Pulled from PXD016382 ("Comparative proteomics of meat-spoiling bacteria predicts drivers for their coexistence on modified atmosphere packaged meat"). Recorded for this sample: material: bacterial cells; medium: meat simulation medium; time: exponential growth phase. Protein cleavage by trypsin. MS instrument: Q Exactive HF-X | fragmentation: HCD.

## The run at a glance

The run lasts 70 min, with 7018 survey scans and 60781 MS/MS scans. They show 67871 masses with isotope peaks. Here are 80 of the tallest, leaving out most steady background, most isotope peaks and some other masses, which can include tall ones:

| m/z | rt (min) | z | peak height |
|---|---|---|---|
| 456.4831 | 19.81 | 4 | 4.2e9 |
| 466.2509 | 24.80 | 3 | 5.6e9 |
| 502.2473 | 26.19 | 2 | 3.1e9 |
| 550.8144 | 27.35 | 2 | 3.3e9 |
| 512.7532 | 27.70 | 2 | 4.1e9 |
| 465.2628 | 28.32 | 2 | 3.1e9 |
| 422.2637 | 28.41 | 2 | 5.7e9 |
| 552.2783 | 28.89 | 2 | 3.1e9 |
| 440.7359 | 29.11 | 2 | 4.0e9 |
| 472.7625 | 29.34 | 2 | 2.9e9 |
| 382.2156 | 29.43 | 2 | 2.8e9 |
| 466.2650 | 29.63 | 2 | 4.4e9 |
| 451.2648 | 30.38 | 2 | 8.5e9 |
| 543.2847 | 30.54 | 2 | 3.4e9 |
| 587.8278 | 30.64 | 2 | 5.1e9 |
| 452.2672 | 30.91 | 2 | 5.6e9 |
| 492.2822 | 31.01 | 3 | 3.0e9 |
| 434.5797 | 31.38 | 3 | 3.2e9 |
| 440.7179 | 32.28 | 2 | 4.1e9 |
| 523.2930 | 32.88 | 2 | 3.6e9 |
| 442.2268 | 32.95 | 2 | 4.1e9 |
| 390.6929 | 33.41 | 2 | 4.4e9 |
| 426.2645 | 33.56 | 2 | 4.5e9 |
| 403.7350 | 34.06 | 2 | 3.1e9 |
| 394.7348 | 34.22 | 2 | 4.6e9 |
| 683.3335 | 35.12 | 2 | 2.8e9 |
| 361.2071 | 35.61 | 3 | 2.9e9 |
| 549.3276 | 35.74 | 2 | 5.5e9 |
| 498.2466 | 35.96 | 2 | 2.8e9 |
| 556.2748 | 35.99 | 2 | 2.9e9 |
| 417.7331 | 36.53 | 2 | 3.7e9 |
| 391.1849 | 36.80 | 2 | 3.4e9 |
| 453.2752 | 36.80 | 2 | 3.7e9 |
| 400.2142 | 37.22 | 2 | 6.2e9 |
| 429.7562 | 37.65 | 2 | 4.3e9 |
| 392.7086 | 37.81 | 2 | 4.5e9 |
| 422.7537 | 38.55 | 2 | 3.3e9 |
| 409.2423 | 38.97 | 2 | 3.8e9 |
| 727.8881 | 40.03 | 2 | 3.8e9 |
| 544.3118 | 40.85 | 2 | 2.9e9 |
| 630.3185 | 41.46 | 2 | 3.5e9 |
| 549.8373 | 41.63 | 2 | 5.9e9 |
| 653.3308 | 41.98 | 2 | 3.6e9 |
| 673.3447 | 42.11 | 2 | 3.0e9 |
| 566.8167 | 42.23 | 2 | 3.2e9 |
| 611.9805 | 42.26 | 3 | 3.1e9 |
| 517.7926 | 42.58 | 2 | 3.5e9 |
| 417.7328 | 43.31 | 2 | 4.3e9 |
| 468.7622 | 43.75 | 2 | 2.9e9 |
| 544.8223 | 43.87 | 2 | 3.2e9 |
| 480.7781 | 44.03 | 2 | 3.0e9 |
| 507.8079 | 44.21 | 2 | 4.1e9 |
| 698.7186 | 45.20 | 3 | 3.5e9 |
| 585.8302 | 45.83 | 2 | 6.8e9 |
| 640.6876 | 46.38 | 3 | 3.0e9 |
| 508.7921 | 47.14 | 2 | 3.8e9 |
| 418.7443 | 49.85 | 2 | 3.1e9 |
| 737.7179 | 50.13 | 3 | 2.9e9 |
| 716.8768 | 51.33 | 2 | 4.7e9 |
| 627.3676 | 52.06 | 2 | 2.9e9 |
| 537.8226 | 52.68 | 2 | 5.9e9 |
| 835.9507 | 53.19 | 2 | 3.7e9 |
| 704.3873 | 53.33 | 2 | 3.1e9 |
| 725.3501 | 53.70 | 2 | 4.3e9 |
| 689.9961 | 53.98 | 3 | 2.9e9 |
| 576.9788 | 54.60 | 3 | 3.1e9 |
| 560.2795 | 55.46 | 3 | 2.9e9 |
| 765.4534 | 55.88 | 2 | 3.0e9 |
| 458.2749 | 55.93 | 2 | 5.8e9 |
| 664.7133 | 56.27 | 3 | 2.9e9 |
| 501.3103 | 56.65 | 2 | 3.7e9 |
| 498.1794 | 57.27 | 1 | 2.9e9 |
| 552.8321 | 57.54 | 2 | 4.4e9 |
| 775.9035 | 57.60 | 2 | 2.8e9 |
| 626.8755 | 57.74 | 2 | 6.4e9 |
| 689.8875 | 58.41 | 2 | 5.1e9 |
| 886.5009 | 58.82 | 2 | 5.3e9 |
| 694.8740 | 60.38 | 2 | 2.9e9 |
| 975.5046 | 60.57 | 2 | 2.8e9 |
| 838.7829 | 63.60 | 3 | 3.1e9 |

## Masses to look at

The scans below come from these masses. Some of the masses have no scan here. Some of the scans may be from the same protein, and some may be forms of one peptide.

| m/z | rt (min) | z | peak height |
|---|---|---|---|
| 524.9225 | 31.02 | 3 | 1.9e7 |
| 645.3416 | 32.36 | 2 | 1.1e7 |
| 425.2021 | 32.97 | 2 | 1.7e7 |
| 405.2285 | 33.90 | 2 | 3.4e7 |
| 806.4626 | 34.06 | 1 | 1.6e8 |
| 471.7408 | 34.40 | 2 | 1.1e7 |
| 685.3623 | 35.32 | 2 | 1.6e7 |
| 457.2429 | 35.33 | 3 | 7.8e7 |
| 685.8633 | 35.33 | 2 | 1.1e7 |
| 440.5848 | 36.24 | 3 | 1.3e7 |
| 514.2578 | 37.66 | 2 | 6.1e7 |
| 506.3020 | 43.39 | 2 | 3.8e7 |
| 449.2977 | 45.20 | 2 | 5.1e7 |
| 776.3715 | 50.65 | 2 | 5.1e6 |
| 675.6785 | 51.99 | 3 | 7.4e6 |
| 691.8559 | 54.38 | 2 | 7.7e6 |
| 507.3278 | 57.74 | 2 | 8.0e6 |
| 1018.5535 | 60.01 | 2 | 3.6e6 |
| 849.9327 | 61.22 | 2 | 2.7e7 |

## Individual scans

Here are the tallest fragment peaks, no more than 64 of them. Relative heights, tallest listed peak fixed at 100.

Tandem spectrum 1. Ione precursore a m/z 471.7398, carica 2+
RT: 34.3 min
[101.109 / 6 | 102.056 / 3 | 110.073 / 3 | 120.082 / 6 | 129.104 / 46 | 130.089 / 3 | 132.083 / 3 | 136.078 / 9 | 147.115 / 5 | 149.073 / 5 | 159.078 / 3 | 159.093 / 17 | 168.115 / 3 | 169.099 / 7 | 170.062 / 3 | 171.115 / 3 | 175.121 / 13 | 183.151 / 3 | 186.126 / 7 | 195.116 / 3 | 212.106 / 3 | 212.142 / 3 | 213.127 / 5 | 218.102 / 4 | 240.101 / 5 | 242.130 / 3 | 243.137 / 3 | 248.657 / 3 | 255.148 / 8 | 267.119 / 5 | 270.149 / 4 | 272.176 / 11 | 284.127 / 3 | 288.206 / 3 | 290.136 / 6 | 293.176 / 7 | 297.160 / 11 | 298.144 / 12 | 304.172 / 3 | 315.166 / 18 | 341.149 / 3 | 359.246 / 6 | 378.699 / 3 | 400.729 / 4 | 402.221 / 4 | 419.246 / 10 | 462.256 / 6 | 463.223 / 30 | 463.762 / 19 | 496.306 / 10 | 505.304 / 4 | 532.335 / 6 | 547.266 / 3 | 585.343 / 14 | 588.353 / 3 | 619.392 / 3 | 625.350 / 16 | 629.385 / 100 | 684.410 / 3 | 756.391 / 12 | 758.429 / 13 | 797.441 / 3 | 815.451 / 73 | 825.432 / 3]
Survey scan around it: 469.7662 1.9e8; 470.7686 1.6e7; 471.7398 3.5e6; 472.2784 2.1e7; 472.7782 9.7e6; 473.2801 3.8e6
Peak annotations: 175.12 = y1 +R, 288.21 = y2 +L, 359.25 = y3 +A, 496.31 = y4 +H, 248.66 = y4²⁺, 625.35 = y5 +E, 756.39 = y6 +M, 378.70 = y6²⁺, 304.17 = y5-H2O²⁺, 290.14 = a2, 463.22 = precursor-NH3²⁺, 102.06 = imm. E, 110.07 = imm. H, 159.09 = imm. W
Peptide call: WMEHALR (0.99)
Source protein: Transcriptional regulator MraZ (mraZ, A0AB35FYK8)
Another precursor seems to contribute: KGEPIFPR/2 at m/z 472.28, with 186.13 = b2, 272.18 = y2, 419.25 = y3, 532.34 = y4, 629.39 = y5, 758.43 = y6, 815.45 = y7

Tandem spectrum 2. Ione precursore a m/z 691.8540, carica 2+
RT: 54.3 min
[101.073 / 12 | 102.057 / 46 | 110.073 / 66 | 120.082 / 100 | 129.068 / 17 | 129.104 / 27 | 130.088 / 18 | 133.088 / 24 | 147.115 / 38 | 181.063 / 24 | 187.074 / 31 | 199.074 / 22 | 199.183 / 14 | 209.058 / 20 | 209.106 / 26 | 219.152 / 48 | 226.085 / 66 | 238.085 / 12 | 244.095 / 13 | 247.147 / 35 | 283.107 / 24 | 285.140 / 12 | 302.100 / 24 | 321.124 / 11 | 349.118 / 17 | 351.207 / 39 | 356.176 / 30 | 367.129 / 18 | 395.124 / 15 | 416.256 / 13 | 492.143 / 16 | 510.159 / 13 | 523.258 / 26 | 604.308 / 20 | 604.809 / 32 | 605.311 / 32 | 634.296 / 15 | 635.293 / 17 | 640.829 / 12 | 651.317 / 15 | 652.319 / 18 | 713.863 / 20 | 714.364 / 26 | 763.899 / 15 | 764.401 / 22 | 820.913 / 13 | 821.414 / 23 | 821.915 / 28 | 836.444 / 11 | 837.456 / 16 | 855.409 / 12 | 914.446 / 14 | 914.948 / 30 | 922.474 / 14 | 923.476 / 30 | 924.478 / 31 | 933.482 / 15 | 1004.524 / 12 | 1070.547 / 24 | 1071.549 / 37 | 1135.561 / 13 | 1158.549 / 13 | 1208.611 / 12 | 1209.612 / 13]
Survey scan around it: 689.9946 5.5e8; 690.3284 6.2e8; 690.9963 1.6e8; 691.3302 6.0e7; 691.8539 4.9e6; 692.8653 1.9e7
Peak annotations: 147.12 = y1 +K, 933.48 = y9, 1004.52 = y10 +A, 1135.56 = y11 +M, 247.15 = b2 +FV, 129.10 = y1-H2O, 130.09 = y1-NH3, 219.15 = a2, 102.06 = imm. E, 120.08 = imm. F
Peptide call: FVMAGAMVAEIDK with an M+1 precursor (0.70)
Source protein: Transcriptional regulator MraZ (mraZ, A0AB35FYK8), if the peptide is right

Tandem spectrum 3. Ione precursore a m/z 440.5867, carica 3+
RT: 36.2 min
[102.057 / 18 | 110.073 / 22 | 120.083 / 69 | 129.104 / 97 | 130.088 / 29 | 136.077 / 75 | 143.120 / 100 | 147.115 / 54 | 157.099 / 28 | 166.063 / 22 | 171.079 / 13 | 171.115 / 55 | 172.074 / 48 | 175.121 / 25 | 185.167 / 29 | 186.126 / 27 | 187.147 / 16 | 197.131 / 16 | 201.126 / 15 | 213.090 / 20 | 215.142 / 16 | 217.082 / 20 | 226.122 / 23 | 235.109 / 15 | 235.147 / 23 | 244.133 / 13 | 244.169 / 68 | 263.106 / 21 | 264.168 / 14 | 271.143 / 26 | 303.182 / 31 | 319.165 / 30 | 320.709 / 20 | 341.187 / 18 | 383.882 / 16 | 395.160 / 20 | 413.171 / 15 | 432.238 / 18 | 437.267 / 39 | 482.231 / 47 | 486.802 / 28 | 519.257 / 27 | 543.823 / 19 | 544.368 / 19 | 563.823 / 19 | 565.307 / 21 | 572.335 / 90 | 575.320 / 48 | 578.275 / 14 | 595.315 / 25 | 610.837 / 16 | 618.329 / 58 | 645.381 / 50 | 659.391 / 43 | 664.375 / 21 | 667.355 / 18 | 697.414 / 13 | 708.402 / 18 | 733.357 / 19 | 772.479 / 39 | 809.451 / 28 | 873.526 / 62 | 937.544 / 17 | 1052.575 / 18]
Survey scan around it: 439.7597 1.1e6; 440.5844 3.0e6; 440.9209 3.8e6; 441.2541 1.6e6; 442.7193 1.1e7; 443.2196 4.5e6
Peak annotations: 147.12 = y1 +K, 319.17 = y3 +GD, 482.23 = y4 +Y, 595.32 = y5 +L, 708.40 = y6 +I, 809.45 = y7 +T, 937.54 = y8 +K, 1052.58 = y9 +D, 575.32 = y10²⁺ +P, 383.88 = y10³⁺, 610.84 = y11²⁺ +A, 171.12 = b2 +VA, 129.10 = y1-H2O, 130.09 = y1-NH3, 244.13 = y2-H2O, 143.12 = a2, 341.19 = int PDK, 136.08 = imm. Y
Peptide call: VAPDKTILYGDK (0.99)
Source protein: Uncharacterized protein (KII88_03480, A0AB35FY66)

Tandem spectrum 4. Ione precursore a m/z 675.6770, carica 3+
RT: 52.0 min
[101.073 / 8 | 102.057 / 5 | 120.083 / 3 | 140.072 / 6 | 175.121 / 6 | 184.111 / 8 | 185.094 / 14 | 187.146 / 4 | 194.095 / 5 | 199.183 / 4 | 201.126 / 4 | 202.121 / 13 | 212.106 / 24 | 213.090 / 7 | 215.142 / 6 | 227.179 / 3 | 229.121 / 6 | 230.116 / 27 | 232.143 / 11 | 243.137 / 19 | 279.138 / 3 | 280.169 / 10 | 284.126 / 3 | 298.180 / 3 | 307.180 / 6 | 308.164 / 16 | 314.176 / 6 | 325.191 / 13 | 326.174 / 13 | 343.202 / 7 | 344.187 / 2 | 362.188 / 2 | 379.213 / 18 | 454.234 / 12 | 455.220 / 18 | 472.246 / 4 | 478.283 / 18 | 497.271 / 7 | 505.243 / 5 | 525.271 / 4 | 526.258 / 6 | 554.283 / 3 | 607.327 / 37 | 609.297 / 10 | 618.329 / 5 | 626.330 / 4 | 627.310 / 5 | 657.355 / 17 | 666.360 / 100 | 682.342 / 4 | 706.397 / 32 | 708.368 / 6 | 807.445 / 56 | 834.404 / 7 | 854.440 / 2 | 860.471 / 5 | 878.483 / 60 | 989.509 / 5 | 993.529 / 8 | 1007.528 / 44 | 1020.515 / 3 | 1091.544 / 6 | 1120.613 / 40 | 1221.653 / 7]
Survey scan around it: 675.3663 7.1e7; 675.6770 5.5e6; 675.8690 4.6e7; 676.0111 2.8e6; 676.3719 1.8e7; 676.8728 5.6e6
Peak annotations: 175.12 = y1 +R, 505.24 = y4 +TND, 618.33 = y5 +I, 834.40 = y7 +SE, 229.12 = b2 +DL, 1020.52 = b9, 1091.54 = b10 +A, 201.13 = a2, 102.06 = imm. E
Peptide call: DLLTHPDDLAVSEITNDR with an M+1 precursor (0.70)
Source protein: Magnesium transporter MgtE (mgtE, A0AB35FWU9), if the peptide is right

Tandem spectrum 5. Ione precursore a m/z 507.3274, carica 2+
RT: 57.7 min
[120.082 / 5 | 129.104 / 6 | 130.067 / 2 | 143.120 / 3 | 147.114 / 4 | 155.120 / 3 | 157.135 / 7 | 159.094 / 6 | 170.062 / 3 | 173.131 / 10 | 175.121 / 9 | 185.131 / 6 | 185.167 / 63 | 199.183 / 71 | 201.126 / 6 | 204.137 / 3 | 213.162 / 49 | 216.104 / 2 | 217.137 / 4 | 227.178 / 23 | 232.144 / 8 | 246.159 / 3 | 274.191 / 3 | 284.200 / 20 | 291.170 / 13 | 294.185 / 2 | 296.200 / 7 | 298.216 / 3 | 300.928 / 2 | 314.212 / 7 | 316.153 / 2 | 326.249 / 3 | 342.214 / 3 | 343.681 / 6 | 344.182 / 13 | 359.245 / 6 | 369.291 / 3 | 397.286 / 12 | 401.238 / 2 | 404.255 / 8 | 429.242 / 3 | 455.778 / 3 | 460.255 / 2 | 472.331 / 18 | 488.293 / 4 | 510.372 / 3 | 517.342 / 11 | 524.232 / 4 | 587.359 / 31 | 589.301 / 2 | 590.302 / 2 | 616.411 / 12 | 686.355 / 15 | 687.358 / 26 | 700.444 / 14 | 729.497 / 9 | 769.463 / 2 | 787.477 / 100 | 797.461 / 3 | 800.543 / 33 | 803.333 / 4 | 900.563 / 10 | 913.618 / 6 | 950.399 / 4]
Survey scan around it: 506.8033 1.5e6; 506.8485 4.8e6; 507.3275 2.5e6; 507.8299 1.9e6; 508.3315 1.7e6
Peak annotations: 175.12 = y1 +R, 246.16 = y2 +A, 359.25 = y3 +L, 472.33 = y4 +I, 587.36 = y5 +D, 294.19 = y5²⁺, 700.44 = y6 +I, 787.48 = y7 +S, 900.56 = y8 +L, 227.18 = b2 +LL, 314.21 = b3 +S, 342.21 = y3-NH3, 769.46 = y7-H2O, 296.20 = b3-H2O, 199.18 = a2, 157.14 = int LA-CO, 173.13 = int LS-CO, 185.13 = int LA, 201.13 = int LS, 298.22 = int ILA, 316.15 = int SID, 429.24 = int LSID
Peptide call: LLSIDILAR (0.99)
Source protein: Magnesium transporter MgtE (mgtE, A0AB35FWU9)
Another precursor seems to contribute: VLALVLISGK/2 at m/z 506.85, with 147.11 = y1, 204.14 = y2, 213.16 = b2, 284.20 = b3, 291.17 = y3, 397.29 = b4, 404.26 = y4, 517.34 = y5, 616.41 = y6, 729.50 = y7, 913.62 = y9

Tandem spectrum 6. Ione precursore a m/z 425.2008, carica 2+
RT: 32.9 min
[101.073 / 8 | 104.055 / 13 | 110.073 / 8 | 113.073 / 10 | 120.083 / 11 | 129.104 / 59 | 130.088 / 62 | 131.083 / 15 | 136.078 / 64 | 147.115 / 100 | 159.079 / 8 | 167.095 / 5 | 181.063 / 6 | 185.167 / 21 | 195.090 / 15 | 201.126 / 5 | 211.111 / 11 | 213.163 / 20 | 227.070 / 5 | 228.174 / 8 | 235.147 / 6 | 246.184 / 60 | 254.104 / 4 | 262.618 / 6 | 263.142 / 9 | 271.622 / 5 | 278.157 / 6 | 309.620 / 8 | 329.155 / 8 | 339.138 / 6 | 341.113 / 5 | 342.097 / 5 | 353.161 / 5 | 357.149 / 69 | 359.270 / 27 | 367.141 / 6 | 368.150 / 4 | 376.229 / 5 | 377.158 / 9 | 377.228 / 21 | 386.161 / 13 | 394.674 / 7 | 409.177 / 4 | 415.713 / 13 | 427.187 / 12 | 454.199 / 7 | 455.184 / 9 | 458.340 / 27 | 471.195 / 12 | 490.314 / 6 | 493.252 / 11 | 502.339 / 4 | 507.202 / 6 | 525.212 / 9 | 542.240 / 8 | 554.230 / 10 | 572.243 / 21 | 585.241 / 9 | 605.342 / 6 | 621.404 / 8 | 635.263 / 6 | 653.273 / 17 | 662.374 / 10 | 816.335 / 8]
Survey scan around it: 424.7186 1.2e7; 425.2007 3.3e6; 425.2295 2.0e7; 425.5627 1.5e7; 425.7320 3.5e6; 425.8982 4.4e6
Peak annotations: none
Peptide call: unknown

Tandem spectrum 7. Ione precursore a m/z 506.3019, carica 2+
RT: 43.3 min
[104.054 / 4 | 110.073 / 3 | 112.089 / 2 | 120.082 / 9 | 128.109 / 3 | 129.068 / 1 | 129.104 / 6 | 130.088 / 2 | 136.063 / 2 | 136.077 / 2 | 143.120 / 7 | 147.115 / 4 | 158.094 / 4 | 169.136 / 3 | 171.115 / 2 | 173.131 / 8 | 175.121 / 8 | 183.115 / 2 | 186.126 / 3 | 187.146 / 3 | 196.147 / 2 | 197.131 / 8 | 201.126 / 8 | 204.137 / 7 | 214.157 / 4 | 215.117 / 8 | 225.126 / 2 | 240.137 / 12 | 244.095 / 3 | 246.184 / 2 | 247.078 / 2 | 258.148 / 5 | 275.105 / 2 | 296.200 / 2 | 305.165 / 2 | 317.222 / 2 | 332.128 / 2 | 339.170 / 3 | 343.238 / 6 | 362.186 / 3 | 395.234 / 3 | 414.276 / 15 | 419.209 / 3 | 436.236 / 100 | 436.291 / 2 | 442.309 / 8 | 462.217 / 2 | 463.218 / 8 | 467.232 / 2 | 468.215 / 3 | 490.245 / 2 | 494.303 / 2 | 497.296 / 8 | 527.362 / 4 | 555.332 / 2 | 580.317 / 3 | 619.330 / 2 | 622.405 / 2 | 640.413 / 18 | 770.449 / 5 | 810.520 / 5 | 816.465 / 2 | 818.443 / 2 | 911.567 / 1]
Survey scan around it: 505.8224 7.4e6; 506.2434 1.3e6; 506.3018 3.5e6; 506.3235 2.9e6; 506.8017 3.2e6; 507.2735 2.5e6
Peak annotations: 147.12 = y1 +K, 204.14 = y2 +G, 317.22 = y3 +L, 414.28 = y4 +P, 527.36 = y5 +L, 770.45 = y7 +NE, 129.10 = y1-H2O, 130.09 = y1-NH3, 186.13 = y2-H2O, 225.13 = b2-NH3, 339.17 = b3-NH3, 467.23 = b4-H2O, 468.22 = b4-NH3, 580.32 = b5-H2O, 214.16 = a2, 497.30 = precursor-H2O²⁺
Peptide call: QLNELPLGK (0.99)
Source protein: Transcriptional regulator MraZ (mraZ, A0AB35FYK8)

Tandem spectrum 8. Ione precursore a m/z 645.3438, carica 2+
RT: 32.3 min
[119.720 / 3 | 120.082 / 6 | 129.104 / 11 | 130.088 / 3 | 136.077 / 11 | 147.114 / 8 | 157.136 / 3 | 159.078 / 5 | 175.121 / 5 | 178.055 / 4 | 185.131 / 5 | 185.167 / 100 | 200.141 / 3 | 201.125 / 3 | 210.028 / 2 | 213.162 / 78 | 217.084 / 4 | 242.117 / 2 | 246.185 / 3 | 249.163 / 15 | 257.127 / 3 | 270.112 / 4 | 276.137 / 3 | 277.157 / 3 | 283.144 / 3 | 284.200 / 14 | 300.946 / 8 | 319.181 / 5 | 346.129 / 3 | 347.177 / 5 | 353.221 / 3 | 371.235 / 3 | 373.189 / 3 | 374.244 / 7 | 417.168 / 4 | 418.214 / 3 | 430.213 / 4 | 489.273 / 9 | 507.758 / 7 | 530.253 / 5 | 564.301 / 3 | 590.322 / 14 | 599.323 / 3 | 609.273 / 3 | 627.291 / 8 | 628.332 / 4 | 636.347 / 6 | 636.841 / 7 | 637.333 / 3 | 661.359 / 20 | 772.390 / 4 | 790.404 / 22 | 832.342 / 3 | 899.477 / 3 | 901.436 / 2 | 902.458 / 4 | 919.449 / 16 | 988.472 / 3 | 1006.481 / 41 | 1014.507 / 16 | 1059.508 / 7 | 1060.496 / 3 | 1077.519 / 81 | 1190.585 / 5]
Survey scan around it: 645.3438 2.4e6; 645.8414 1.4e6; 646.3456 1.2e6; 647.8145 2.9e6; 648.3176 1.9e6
Peak annotations: 147.11 = y1 +K, 246.19 = y2 +V, 374.24 = y3 +Q, 489.27 = y4 +D, 590.32 = y5 +T, 661.36 = y6 +A, 790.40 = y7 +E, 919.45 = y8 +E, 1006.48 = y9 +S, 1077.52 = y10 +A, 213.16 = b2 +VL, 284.20 = b3 +A, 371.24 = b4 +S, 129.10 = y1-H2O, 130.09 = y1-NH3, 772.39 = y7-H2O, 901.44 = y8-H2O, 988.47 = y9-H2O, 1059.51 = y10-H2O, 1060.50 = y10-NH3, 530.25 = y10-H2O²⁺, 353.22 = b4-H2O, 185.17 = a2, 157.14 = int LA-CO, 159.08 = int AS, 185.13 = int LA, 217.08 = int SE, 346.13 = int SEE, 417.17 = int ASEE
Peptide call: VLASEEATDQVK (0.99)
Source protein: MFS transporter (KII88_05125, A0AB35FZ48)

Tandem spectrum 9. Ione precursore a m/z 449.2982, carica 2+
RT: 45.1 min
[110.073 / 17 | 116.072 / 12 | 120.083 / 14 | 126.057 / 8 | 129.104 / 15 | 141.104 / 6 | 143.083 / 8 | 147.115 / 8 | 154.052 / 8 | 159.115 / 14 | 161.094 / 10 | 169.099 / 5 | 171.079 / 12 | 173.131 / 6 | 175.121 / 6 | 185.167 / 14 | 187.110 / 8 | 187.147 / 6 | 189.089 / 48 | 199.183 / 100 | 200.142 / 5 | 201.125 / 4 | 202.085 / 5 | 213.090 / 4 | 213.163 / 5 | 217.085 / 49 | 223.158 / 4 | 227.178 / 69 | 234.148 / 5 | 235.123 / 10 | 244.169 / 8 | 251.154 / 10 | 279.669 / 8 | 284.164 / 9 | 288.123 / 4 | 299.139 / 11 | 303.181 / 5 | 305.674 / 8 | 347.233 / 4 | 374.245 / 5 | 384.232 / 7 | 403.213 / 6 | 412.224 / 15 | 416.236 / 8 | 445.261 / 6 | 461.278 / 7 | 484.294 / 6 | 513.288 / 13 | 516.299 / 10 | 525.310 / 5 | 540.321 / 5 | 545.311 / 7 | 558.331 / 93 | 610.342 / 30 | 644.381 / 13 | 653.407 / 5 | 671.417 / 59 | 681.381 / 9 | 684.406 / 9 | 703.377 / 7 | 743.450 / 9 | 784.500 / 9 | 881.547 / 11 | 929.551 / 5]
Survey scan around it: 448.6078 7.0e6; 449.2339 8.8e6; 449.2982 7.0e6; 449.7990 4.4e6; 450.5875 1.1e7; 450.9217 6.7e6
Peak annotations: 147.12 = y1 +K, 374.25 = y3 +NL, 461.28 = y4 +S, 558.33 = y5 +P, 279.67 = y5²⁺, 671.42 = y6 +I, 784.50 = y7 +I, 227.18 = b2 +II, 129.10 = y1-H2O, 540.32 = y5-H2O, 653.41 = y6-H2O, 199.18 = a2, 202.09 = int SN, 299.14 = int PSN, 412.22 = int IPSN
Peptide call: IIIPSNLK (0.99)
Source protein: Transcriptional regulator MraZ (mraZ, A0AB35FYK8)

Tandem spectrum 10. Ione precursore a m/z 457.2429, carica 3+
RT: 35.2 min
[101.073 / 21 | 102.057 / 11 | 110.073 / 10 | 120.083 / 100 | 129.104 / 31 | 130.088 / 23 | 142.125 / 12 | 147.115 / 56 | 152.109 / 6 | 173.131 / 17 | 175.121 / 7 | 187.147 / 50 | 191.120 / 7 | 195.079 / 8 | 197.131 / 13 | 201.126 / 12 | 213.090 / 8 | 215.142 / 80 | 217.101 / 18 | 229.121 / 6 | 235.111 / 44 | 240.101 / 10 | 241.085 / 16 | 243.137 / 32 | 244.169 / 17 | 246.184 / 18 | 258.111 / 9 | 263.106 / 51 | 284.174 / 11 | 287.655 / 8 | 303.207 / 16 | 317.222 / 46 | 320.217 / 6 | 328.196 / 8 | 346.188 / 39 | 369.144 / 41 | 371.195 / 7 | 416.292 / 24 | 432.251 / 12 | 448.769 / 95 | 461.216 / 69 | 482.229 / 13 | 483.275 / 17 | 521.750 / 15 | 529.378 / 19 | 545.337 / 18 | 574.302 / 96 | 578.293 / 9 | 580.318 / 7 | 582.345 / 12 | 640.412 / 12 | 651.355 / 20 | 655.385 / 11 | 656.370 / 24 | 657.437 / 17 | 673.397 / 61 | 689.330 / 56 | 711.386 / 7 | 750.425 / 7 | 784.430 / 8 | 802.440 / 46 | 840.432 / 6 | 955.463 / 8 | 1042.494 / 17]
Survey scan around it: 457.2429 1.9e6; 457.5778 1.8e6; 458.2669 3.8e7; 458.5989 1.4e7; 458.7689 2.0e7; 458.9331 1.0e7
Peak annotations: 147.12 = y1 +K, 284.17 = y2 +H, 483.28 = y4 +AQ, 582.35 = y5 +V, 711.39 = y6 +E, 840.43 = y7 +E, 955.46 = y8 +D, 1042.49 = y9 +S, 521.75 = y9²⁺, 578.29 = y10²⁺ +L, 215.14 = b2 +LT, 129.10 = y1-H2O, 130.09 = y1-NH3, 197.13 = b2-H2O, 187.15 = a2, 101.07 = imm. Q, 102.06 = imm. E, 110.07 = imm. H
Peptide call: LTLSDEEVAQHK (0.99)
Source protein: Uncharacterized protein (KII88_03480, A0AB35FY66)

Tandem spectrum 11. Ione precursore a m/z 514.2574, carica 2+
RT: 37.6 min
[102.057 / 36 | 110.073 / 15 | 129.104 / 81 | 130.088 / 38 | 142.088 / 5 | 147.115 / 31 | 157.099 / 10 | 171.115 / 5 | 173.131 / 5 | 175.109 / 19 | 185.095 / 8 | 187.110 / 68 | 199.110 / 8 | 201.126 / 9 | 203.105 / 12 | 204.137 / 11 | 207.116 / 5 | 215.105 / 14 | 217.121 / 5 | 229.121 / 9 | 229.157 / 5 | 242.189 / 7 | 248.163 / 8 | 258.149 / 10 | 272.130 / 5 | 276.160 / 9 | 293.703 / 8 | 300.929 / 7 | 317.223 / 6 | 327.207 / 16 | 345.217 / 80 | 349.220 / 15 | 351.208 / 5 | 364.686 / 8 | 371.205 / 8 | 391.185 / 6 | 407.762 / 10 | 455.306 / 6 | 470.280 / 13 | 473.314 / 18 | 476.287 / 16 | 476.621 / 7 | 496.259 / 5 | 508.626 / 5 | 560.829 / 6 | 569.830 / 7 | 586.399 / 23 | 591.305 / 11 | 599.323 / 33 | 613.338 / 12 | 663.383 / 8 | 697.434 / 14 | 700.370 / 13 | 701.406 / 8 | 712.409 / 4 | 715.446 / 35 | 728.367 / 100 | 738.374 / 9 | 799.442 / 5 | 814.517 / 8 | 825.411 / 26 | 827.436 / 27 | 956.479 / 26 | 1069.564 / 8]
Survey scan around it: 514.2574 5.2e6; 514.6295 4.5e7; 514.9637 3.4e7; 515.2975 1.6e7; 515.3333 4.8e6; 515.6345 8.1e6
Peak annotations: 147.12 = y1 +K, 276.16 = y2 +E, 391.19 = y3 +D, 591.31 = y5 +SI, 738.37 = y6 +F, 825.41 = y7 +S, 203.11 = b2 +TT, 129.10 = y1-H2O, 130.09 = y1-NH3, 258.15 = y2-H2O, 185.10 = b2-H2O, 272.13 = b3-H2O, 175.11 = a2, 102.06 = imm. E
Peptide call: TTSFSIDEK (0.99)
Source protein: Uncharacterized protein (KII88_03480, A0AB35FY66)
Another precursor seems to contribute: DVRVEEVELKPTK/3 at m/z 514.63, with 215.11 = b2, 248.16 = y2, 345.22 = y3, 371.21 = b3, 470.28 = b4, 473.31 = y4, 586.40 = y5, 599.32 = b5, 715.45 = y6, 728.37 = b6, 814.52 = y7, 827.44 = b7, 956.48 = b8, 1069.56 = b9

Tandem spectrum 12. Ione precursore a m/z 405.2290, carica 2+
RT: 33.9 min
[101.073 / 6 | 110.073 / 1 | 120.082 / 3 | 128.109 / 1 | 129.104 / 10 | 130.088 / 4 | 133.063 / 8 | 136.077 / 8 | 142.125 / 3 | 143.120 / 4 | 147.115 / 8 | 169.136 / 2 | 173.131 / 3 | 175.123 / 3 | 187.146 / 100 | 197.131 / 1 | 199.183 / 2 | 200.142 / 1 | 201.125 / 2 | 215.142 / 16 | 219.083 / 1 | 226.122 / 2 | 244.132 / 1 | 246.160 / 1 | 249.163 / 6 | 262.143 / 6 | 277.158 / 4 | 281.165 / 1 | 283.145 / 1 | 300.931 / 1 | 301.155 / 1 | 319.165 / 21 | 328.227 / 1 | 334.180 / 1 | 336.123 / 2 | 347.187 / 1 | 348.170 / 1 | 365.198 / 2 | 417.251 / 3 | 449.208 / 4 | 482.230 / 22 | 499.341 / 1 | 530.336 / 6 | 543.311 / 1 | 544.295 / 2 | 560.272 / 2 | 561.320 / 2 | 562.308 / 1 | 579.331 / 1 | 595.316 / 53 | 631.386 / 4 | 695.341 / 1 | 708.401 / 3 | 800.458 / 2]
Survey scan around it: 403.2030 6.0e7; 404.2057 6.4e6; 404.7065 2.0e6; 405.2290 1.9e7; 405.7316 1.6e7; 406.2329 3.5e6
Compared with scan 3, this peptide measures about 510.29 Da lighter. Recurring here: scan 3's y1, y3, y4, y5 and y6.
Peak annotations: 147.12 = y1 +K, 262.14 = y2 +D, 319.17 = y3 +G, 482.23 = y4 +Y, 595.32 = y5 +L, 708.40 = y6 +I, 215.14 = b2 +TI, 328.23 = b3 +L, 129.10 = y1-H2O, 130.09 = y1-NH3, 244.13 = y2-H2O, 301.16 = y3-H2O, 197.13 = b2-H2O, 187.15 = a2, 249.16 = int LY-CO, 277.16 = int LY, 334.18 = int LYG, 336.12 = int YGD, 449.21 = int LYGD, 136.08 = imm. Y
Peptide call: TILYGDK (0.99)
Source protein: Uncharacterized protein (KII88_03480, A0AB35FY66)

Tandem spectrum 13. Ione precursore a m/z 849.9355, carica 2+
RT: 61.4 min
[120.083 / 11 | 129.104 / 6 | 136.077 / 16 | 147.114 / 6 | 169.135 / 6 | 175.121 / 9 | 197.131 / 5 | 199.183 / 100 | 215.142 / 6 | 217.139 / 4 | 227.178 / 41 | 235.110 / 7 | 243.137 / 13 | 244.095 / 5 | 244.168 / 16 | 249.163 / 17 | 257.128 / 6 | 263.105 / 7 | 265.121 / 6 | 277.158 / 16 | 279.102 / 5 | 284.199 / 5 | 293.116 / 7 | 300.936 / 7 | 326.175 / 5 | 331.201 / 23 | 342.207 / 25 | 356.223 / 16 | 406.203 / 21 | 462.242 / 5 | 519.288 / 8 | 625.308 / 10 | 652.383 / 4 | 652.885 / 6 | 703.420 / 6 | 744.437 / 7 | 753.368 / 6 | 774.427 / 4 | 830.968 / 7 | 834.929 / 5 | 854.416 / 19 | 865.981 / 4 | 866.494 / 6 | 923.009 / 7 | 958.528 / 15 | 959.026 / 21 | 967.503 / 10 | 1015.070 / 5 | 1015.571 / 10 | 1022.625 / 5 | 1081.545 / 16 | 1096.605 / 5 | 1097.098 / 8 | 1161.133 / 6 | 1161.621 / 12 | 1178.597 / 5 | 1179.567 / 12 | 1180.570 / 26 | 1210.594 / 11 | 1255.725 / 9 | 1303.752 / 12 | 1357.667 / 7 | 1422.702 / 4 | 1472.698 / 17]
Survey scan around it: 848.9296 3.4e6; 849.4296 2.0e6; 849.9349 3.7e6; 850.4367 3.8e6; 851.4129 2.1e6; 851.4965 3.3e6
Peak annotations: 147.11 = y1 +K, 244.17 = y2 +P, 331.20 = y3 +S, 462.24 = y4 +M, 625.31 = y5 +Y, 753.37 = y6 +Q, 854.42 = y7 +T, 967.50 = y8 +L, 1081.55 = y9 +N, 1210.59 = y10 +E, 1357.67 = y11 +F, 1472.70 = y12 +D, 227.18 = b2 +LI, 342.21 = b3 +D, 129.10 = y1-H2O, 199.18 = a2, 197.13 = int LT-H2O, 215.14 = int LT, 235.11 = int DF-CO, 244.10 = int EN, 263.11 = int DF, 120.08 = imm. F, 136.08 = imm. Y
Peptide call: LIDFENLTQYMSPK (0.99)
Source protein: Uncharacterized protein (KII88_07505, A0AB35G086)
Another precursor seems to contribute: LIEYIANALNEPIDKFSTNIIR/3 at m/z 849.81, with 175.12 = y1, 356.22 = b3, 519.29 = b4, 703.42 = y6, 1303.75 = y11

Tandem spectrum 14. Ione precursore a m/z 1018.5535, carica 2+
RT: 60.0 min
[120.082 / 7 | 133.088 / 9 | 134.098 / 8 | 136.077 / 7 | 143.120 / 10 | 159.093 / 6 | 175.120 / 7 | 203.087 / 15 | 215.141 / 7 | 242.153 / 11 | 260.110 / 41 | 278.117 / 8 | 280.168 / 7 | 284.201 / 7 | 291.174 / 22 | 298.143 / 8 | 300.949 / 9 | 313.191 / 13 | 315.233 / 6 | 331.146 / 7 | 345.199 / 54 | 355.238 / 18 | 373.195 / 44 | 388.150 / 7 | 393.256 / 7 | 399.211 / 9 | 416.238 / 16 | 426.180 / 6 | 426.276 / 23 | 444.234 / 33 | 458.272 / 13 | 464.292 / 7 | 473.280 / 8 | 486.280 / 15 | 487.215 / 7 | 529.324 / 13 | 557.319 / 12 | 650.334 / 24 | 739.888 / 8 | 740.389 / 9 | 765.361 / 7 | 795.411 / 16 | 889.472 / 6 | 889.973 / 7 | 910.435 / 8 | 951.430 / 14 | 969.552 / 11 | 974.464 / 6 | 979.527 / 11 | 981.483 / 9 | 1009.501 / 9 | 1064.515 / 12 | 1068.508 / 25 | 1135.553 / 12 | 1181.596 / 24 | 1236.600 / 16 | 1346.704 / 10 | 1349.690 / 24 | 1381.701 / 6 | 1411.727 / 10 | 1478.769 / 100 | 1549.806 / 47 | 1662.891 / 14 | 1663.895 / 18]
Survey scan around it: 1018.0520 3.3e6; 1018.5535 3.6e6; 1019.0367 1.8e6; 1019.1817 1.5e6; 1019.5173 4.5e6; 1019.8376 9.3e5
Peak annotations: none
Peptide call: unidentified

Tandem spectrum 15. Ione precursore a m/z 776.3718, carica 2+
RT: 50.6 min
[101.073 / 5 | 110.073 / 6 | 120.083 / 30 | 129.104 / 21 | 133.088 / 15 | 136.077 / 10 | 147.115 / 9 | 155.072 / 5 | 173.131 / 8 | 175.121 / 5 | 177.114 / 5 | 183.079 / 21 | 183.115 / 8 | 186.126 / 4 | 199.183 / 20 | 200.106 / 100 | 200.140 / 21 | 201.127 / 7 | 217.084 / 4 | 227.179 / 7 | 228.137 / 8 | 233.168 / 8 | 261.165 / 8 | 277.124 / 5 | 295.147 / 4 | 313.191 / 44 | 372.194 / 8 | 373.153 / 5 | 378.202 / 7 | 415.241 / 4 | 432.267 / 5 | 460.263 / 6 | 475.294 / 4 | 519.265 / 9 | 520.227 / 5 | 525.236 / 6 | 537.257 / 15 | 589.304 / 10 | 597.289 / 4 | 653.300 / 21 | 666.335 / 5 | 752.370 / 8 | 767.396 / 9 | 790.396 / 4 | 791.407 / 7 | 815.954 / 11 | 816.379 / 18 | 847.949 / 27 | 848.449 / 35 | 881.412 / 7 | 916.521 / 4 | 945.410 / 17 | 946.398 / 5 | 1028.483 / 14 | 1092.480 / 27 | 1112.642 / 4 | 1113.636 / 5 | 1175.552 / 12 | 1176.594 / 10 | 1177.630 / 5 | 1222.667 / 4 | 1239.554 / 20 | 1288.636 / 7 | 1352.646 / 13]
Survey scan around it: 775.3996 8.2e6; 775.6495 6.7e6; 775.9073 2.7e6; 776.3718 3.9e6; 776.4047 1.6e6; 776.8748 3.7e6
Peak annotations: 147.12 = y1 +K, 378.20 = y4 +SSG, 525.24 = y5 +M[Oxidation], 653.30 = y7 +GA, 945.41 = y9 +EY, 1092.48 = y10 +F, 1239.55 = y11 +F, 1352.65 = y12 +L, 200.11 = b2 +AQ, 313.19 = b3 +L, 460.26 = b4 +F, 129.10 = y1-H2O, 186.13 = y2-H2O, 589.30 = y7-CH4SO, 752.37 = y8-CH4SO, 881.41 = y9-CH4SO, 1028.48 = y10-CH4SO, 1175.55 = y11-CH4SO, 1288.64 = y12-CH4SO, 183.08 = b2-NH3, 432.27 = a4, 233.17 = int LF-CO, 261.17 = int LF, 277.12 = int FE, 295.15 = int FF, 101.07 = imm. Q, 120.08 = imm. F, 136.08 = imm. Y
Peptide call: AQLFFEYGAM[Oxidation]SSGK (0.99)
Source protein: Thymidine kinase (tdk, A0AB35G1E4)

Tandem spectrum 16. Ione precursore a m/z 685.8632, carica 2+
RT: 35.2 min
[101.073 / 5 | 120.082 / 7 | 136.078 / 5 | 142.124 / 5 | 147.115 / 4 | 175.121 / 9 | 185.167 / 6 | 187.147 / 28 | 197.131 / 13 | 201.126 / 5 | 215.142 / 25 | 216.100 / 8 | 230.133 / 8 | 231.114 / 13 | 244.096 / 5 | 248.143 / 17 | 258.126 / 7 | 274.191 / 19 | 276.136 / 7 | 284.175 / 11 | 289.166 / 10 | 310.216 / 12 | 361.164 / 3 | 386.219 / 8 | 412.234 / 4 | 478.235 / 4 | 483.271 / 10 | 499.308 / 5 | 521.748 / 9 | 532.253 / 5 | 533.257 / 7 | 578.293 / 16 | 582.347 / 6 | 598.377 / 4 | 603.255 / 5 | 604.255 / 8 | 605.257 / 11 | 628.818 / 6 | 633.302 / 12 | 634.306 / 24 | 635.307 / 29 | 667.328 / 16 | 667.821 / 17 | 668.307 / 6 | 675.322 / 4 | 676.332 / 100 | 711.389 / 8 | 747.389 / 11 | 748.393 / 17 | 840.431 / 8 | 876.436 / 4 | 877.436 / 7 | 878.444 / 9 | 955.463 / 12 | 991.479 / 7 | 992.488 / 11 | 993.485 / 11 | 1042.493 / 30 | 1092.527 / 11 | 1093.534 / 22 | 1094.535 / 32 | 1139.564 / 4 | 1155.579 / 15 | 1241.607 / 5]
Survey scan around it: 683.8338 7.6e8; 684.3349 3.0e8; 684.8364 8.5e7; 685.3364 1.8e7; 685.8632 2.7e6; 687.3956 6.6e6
Peak annotations: 147.12 = y1 +K, 284.18 = y2 +H, 412.23 = y3 +Q, 483.27 = y4 +A, 582.35 = y5 +V, 711.39 = y6 +E, 840.43 = y7 +E, 955.46 = y8 +D, 478.24 = y8²⁺, 1042.49 = y9 +S, 521.75 = y9²⁺, 1155.58 = y10 +L, 578.29 = y10²⁺, 628.82 = y11²⁺ +T, 215.14 = b2 +LT, 197.13 = b2-H2O, 310.22 = b3-H2O, 187.15 = a2, 101.07 = imm. Q
Peptide call: LTLSDEEVAQHK with an M+1 precursor (0.99)
Source protein: Uncharacterized protein (KII88_03480, A0AB35FY66)

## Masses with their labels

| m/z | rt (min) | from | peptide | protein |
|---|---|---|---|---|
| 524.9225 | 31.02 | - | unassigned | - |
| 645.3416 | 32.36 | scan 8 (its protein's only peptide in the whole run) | VLASEEATDQVK | MFS transporter (A0AB35FZ48) (rests on one peptide) |
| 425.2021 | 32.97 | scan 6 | unassigned | - |
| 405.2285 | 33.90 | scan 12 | TILYGDK | Uncharacterized protein (A0AB35FY66) |
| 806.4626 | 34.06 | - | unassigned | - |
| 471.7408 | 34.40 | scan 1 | WMEHALR | mraZ |
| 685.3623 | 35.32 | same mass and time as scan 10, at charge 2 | LTLSDEEVAQHK | Uncharacterized protein (A0AB35FY66) |
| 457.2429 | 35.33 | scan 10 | LTLSDEEVAQHK | Uncharacterized protein (A0AB35FY66) |
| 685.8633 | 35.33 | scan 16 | LTLSDEEVAQHK with an M+1 precursor | Uncharacterized protein (A0AB35FY66) |
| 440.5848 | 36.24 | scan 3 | VAPDKTILYGDK | Uncharacterized protein (A0AB35FY66) |
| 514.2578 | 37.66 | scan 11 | TTSFSIDEK | Uncharacterized protein (A0AB35FY66) |
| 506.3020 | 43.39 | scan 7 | QLNELPLGK | mraZ |
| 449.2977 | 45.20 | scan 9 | IIIPSNLK | mraZ |
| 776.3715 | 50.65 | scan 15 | AQLFFEYGAM[Oxidation]SSGK | tdk |
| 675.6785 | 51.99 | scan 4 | DLLTHPDDLAVSEITNDR with an M+1 precursor (uncertain) | mgtE, if the peptide is right |
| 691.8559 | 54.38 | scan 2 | FVMAGAMVAEIDK with an M+1 precursor (uncertain) | mraZ, if the peptide is right |
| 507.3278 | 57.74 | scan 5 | LLSIDILAR | mgtE |
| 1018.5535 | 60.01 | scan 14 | unassigned | - |
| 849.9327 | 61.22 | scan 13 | LIDFENLTQYMSPK | Uncharacterized protein (A0AB35G086) |

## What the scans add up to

- Scans 1, 7 and 9: 3 peptides of Transcriptional regulator MraZ (mraZ, A0AB35FYK8). These scans cover residues 35-41, 54-62 and 87-94 of its 143 residues. Scan 2 may belong here too.
- Scans 3, 10, 11, 12 and 16: 4 peptides of Uncharacterized protein (KII88_03480, A0AB35FY66). These scans cover residues 13-24 and 53-73 of its 94 residues.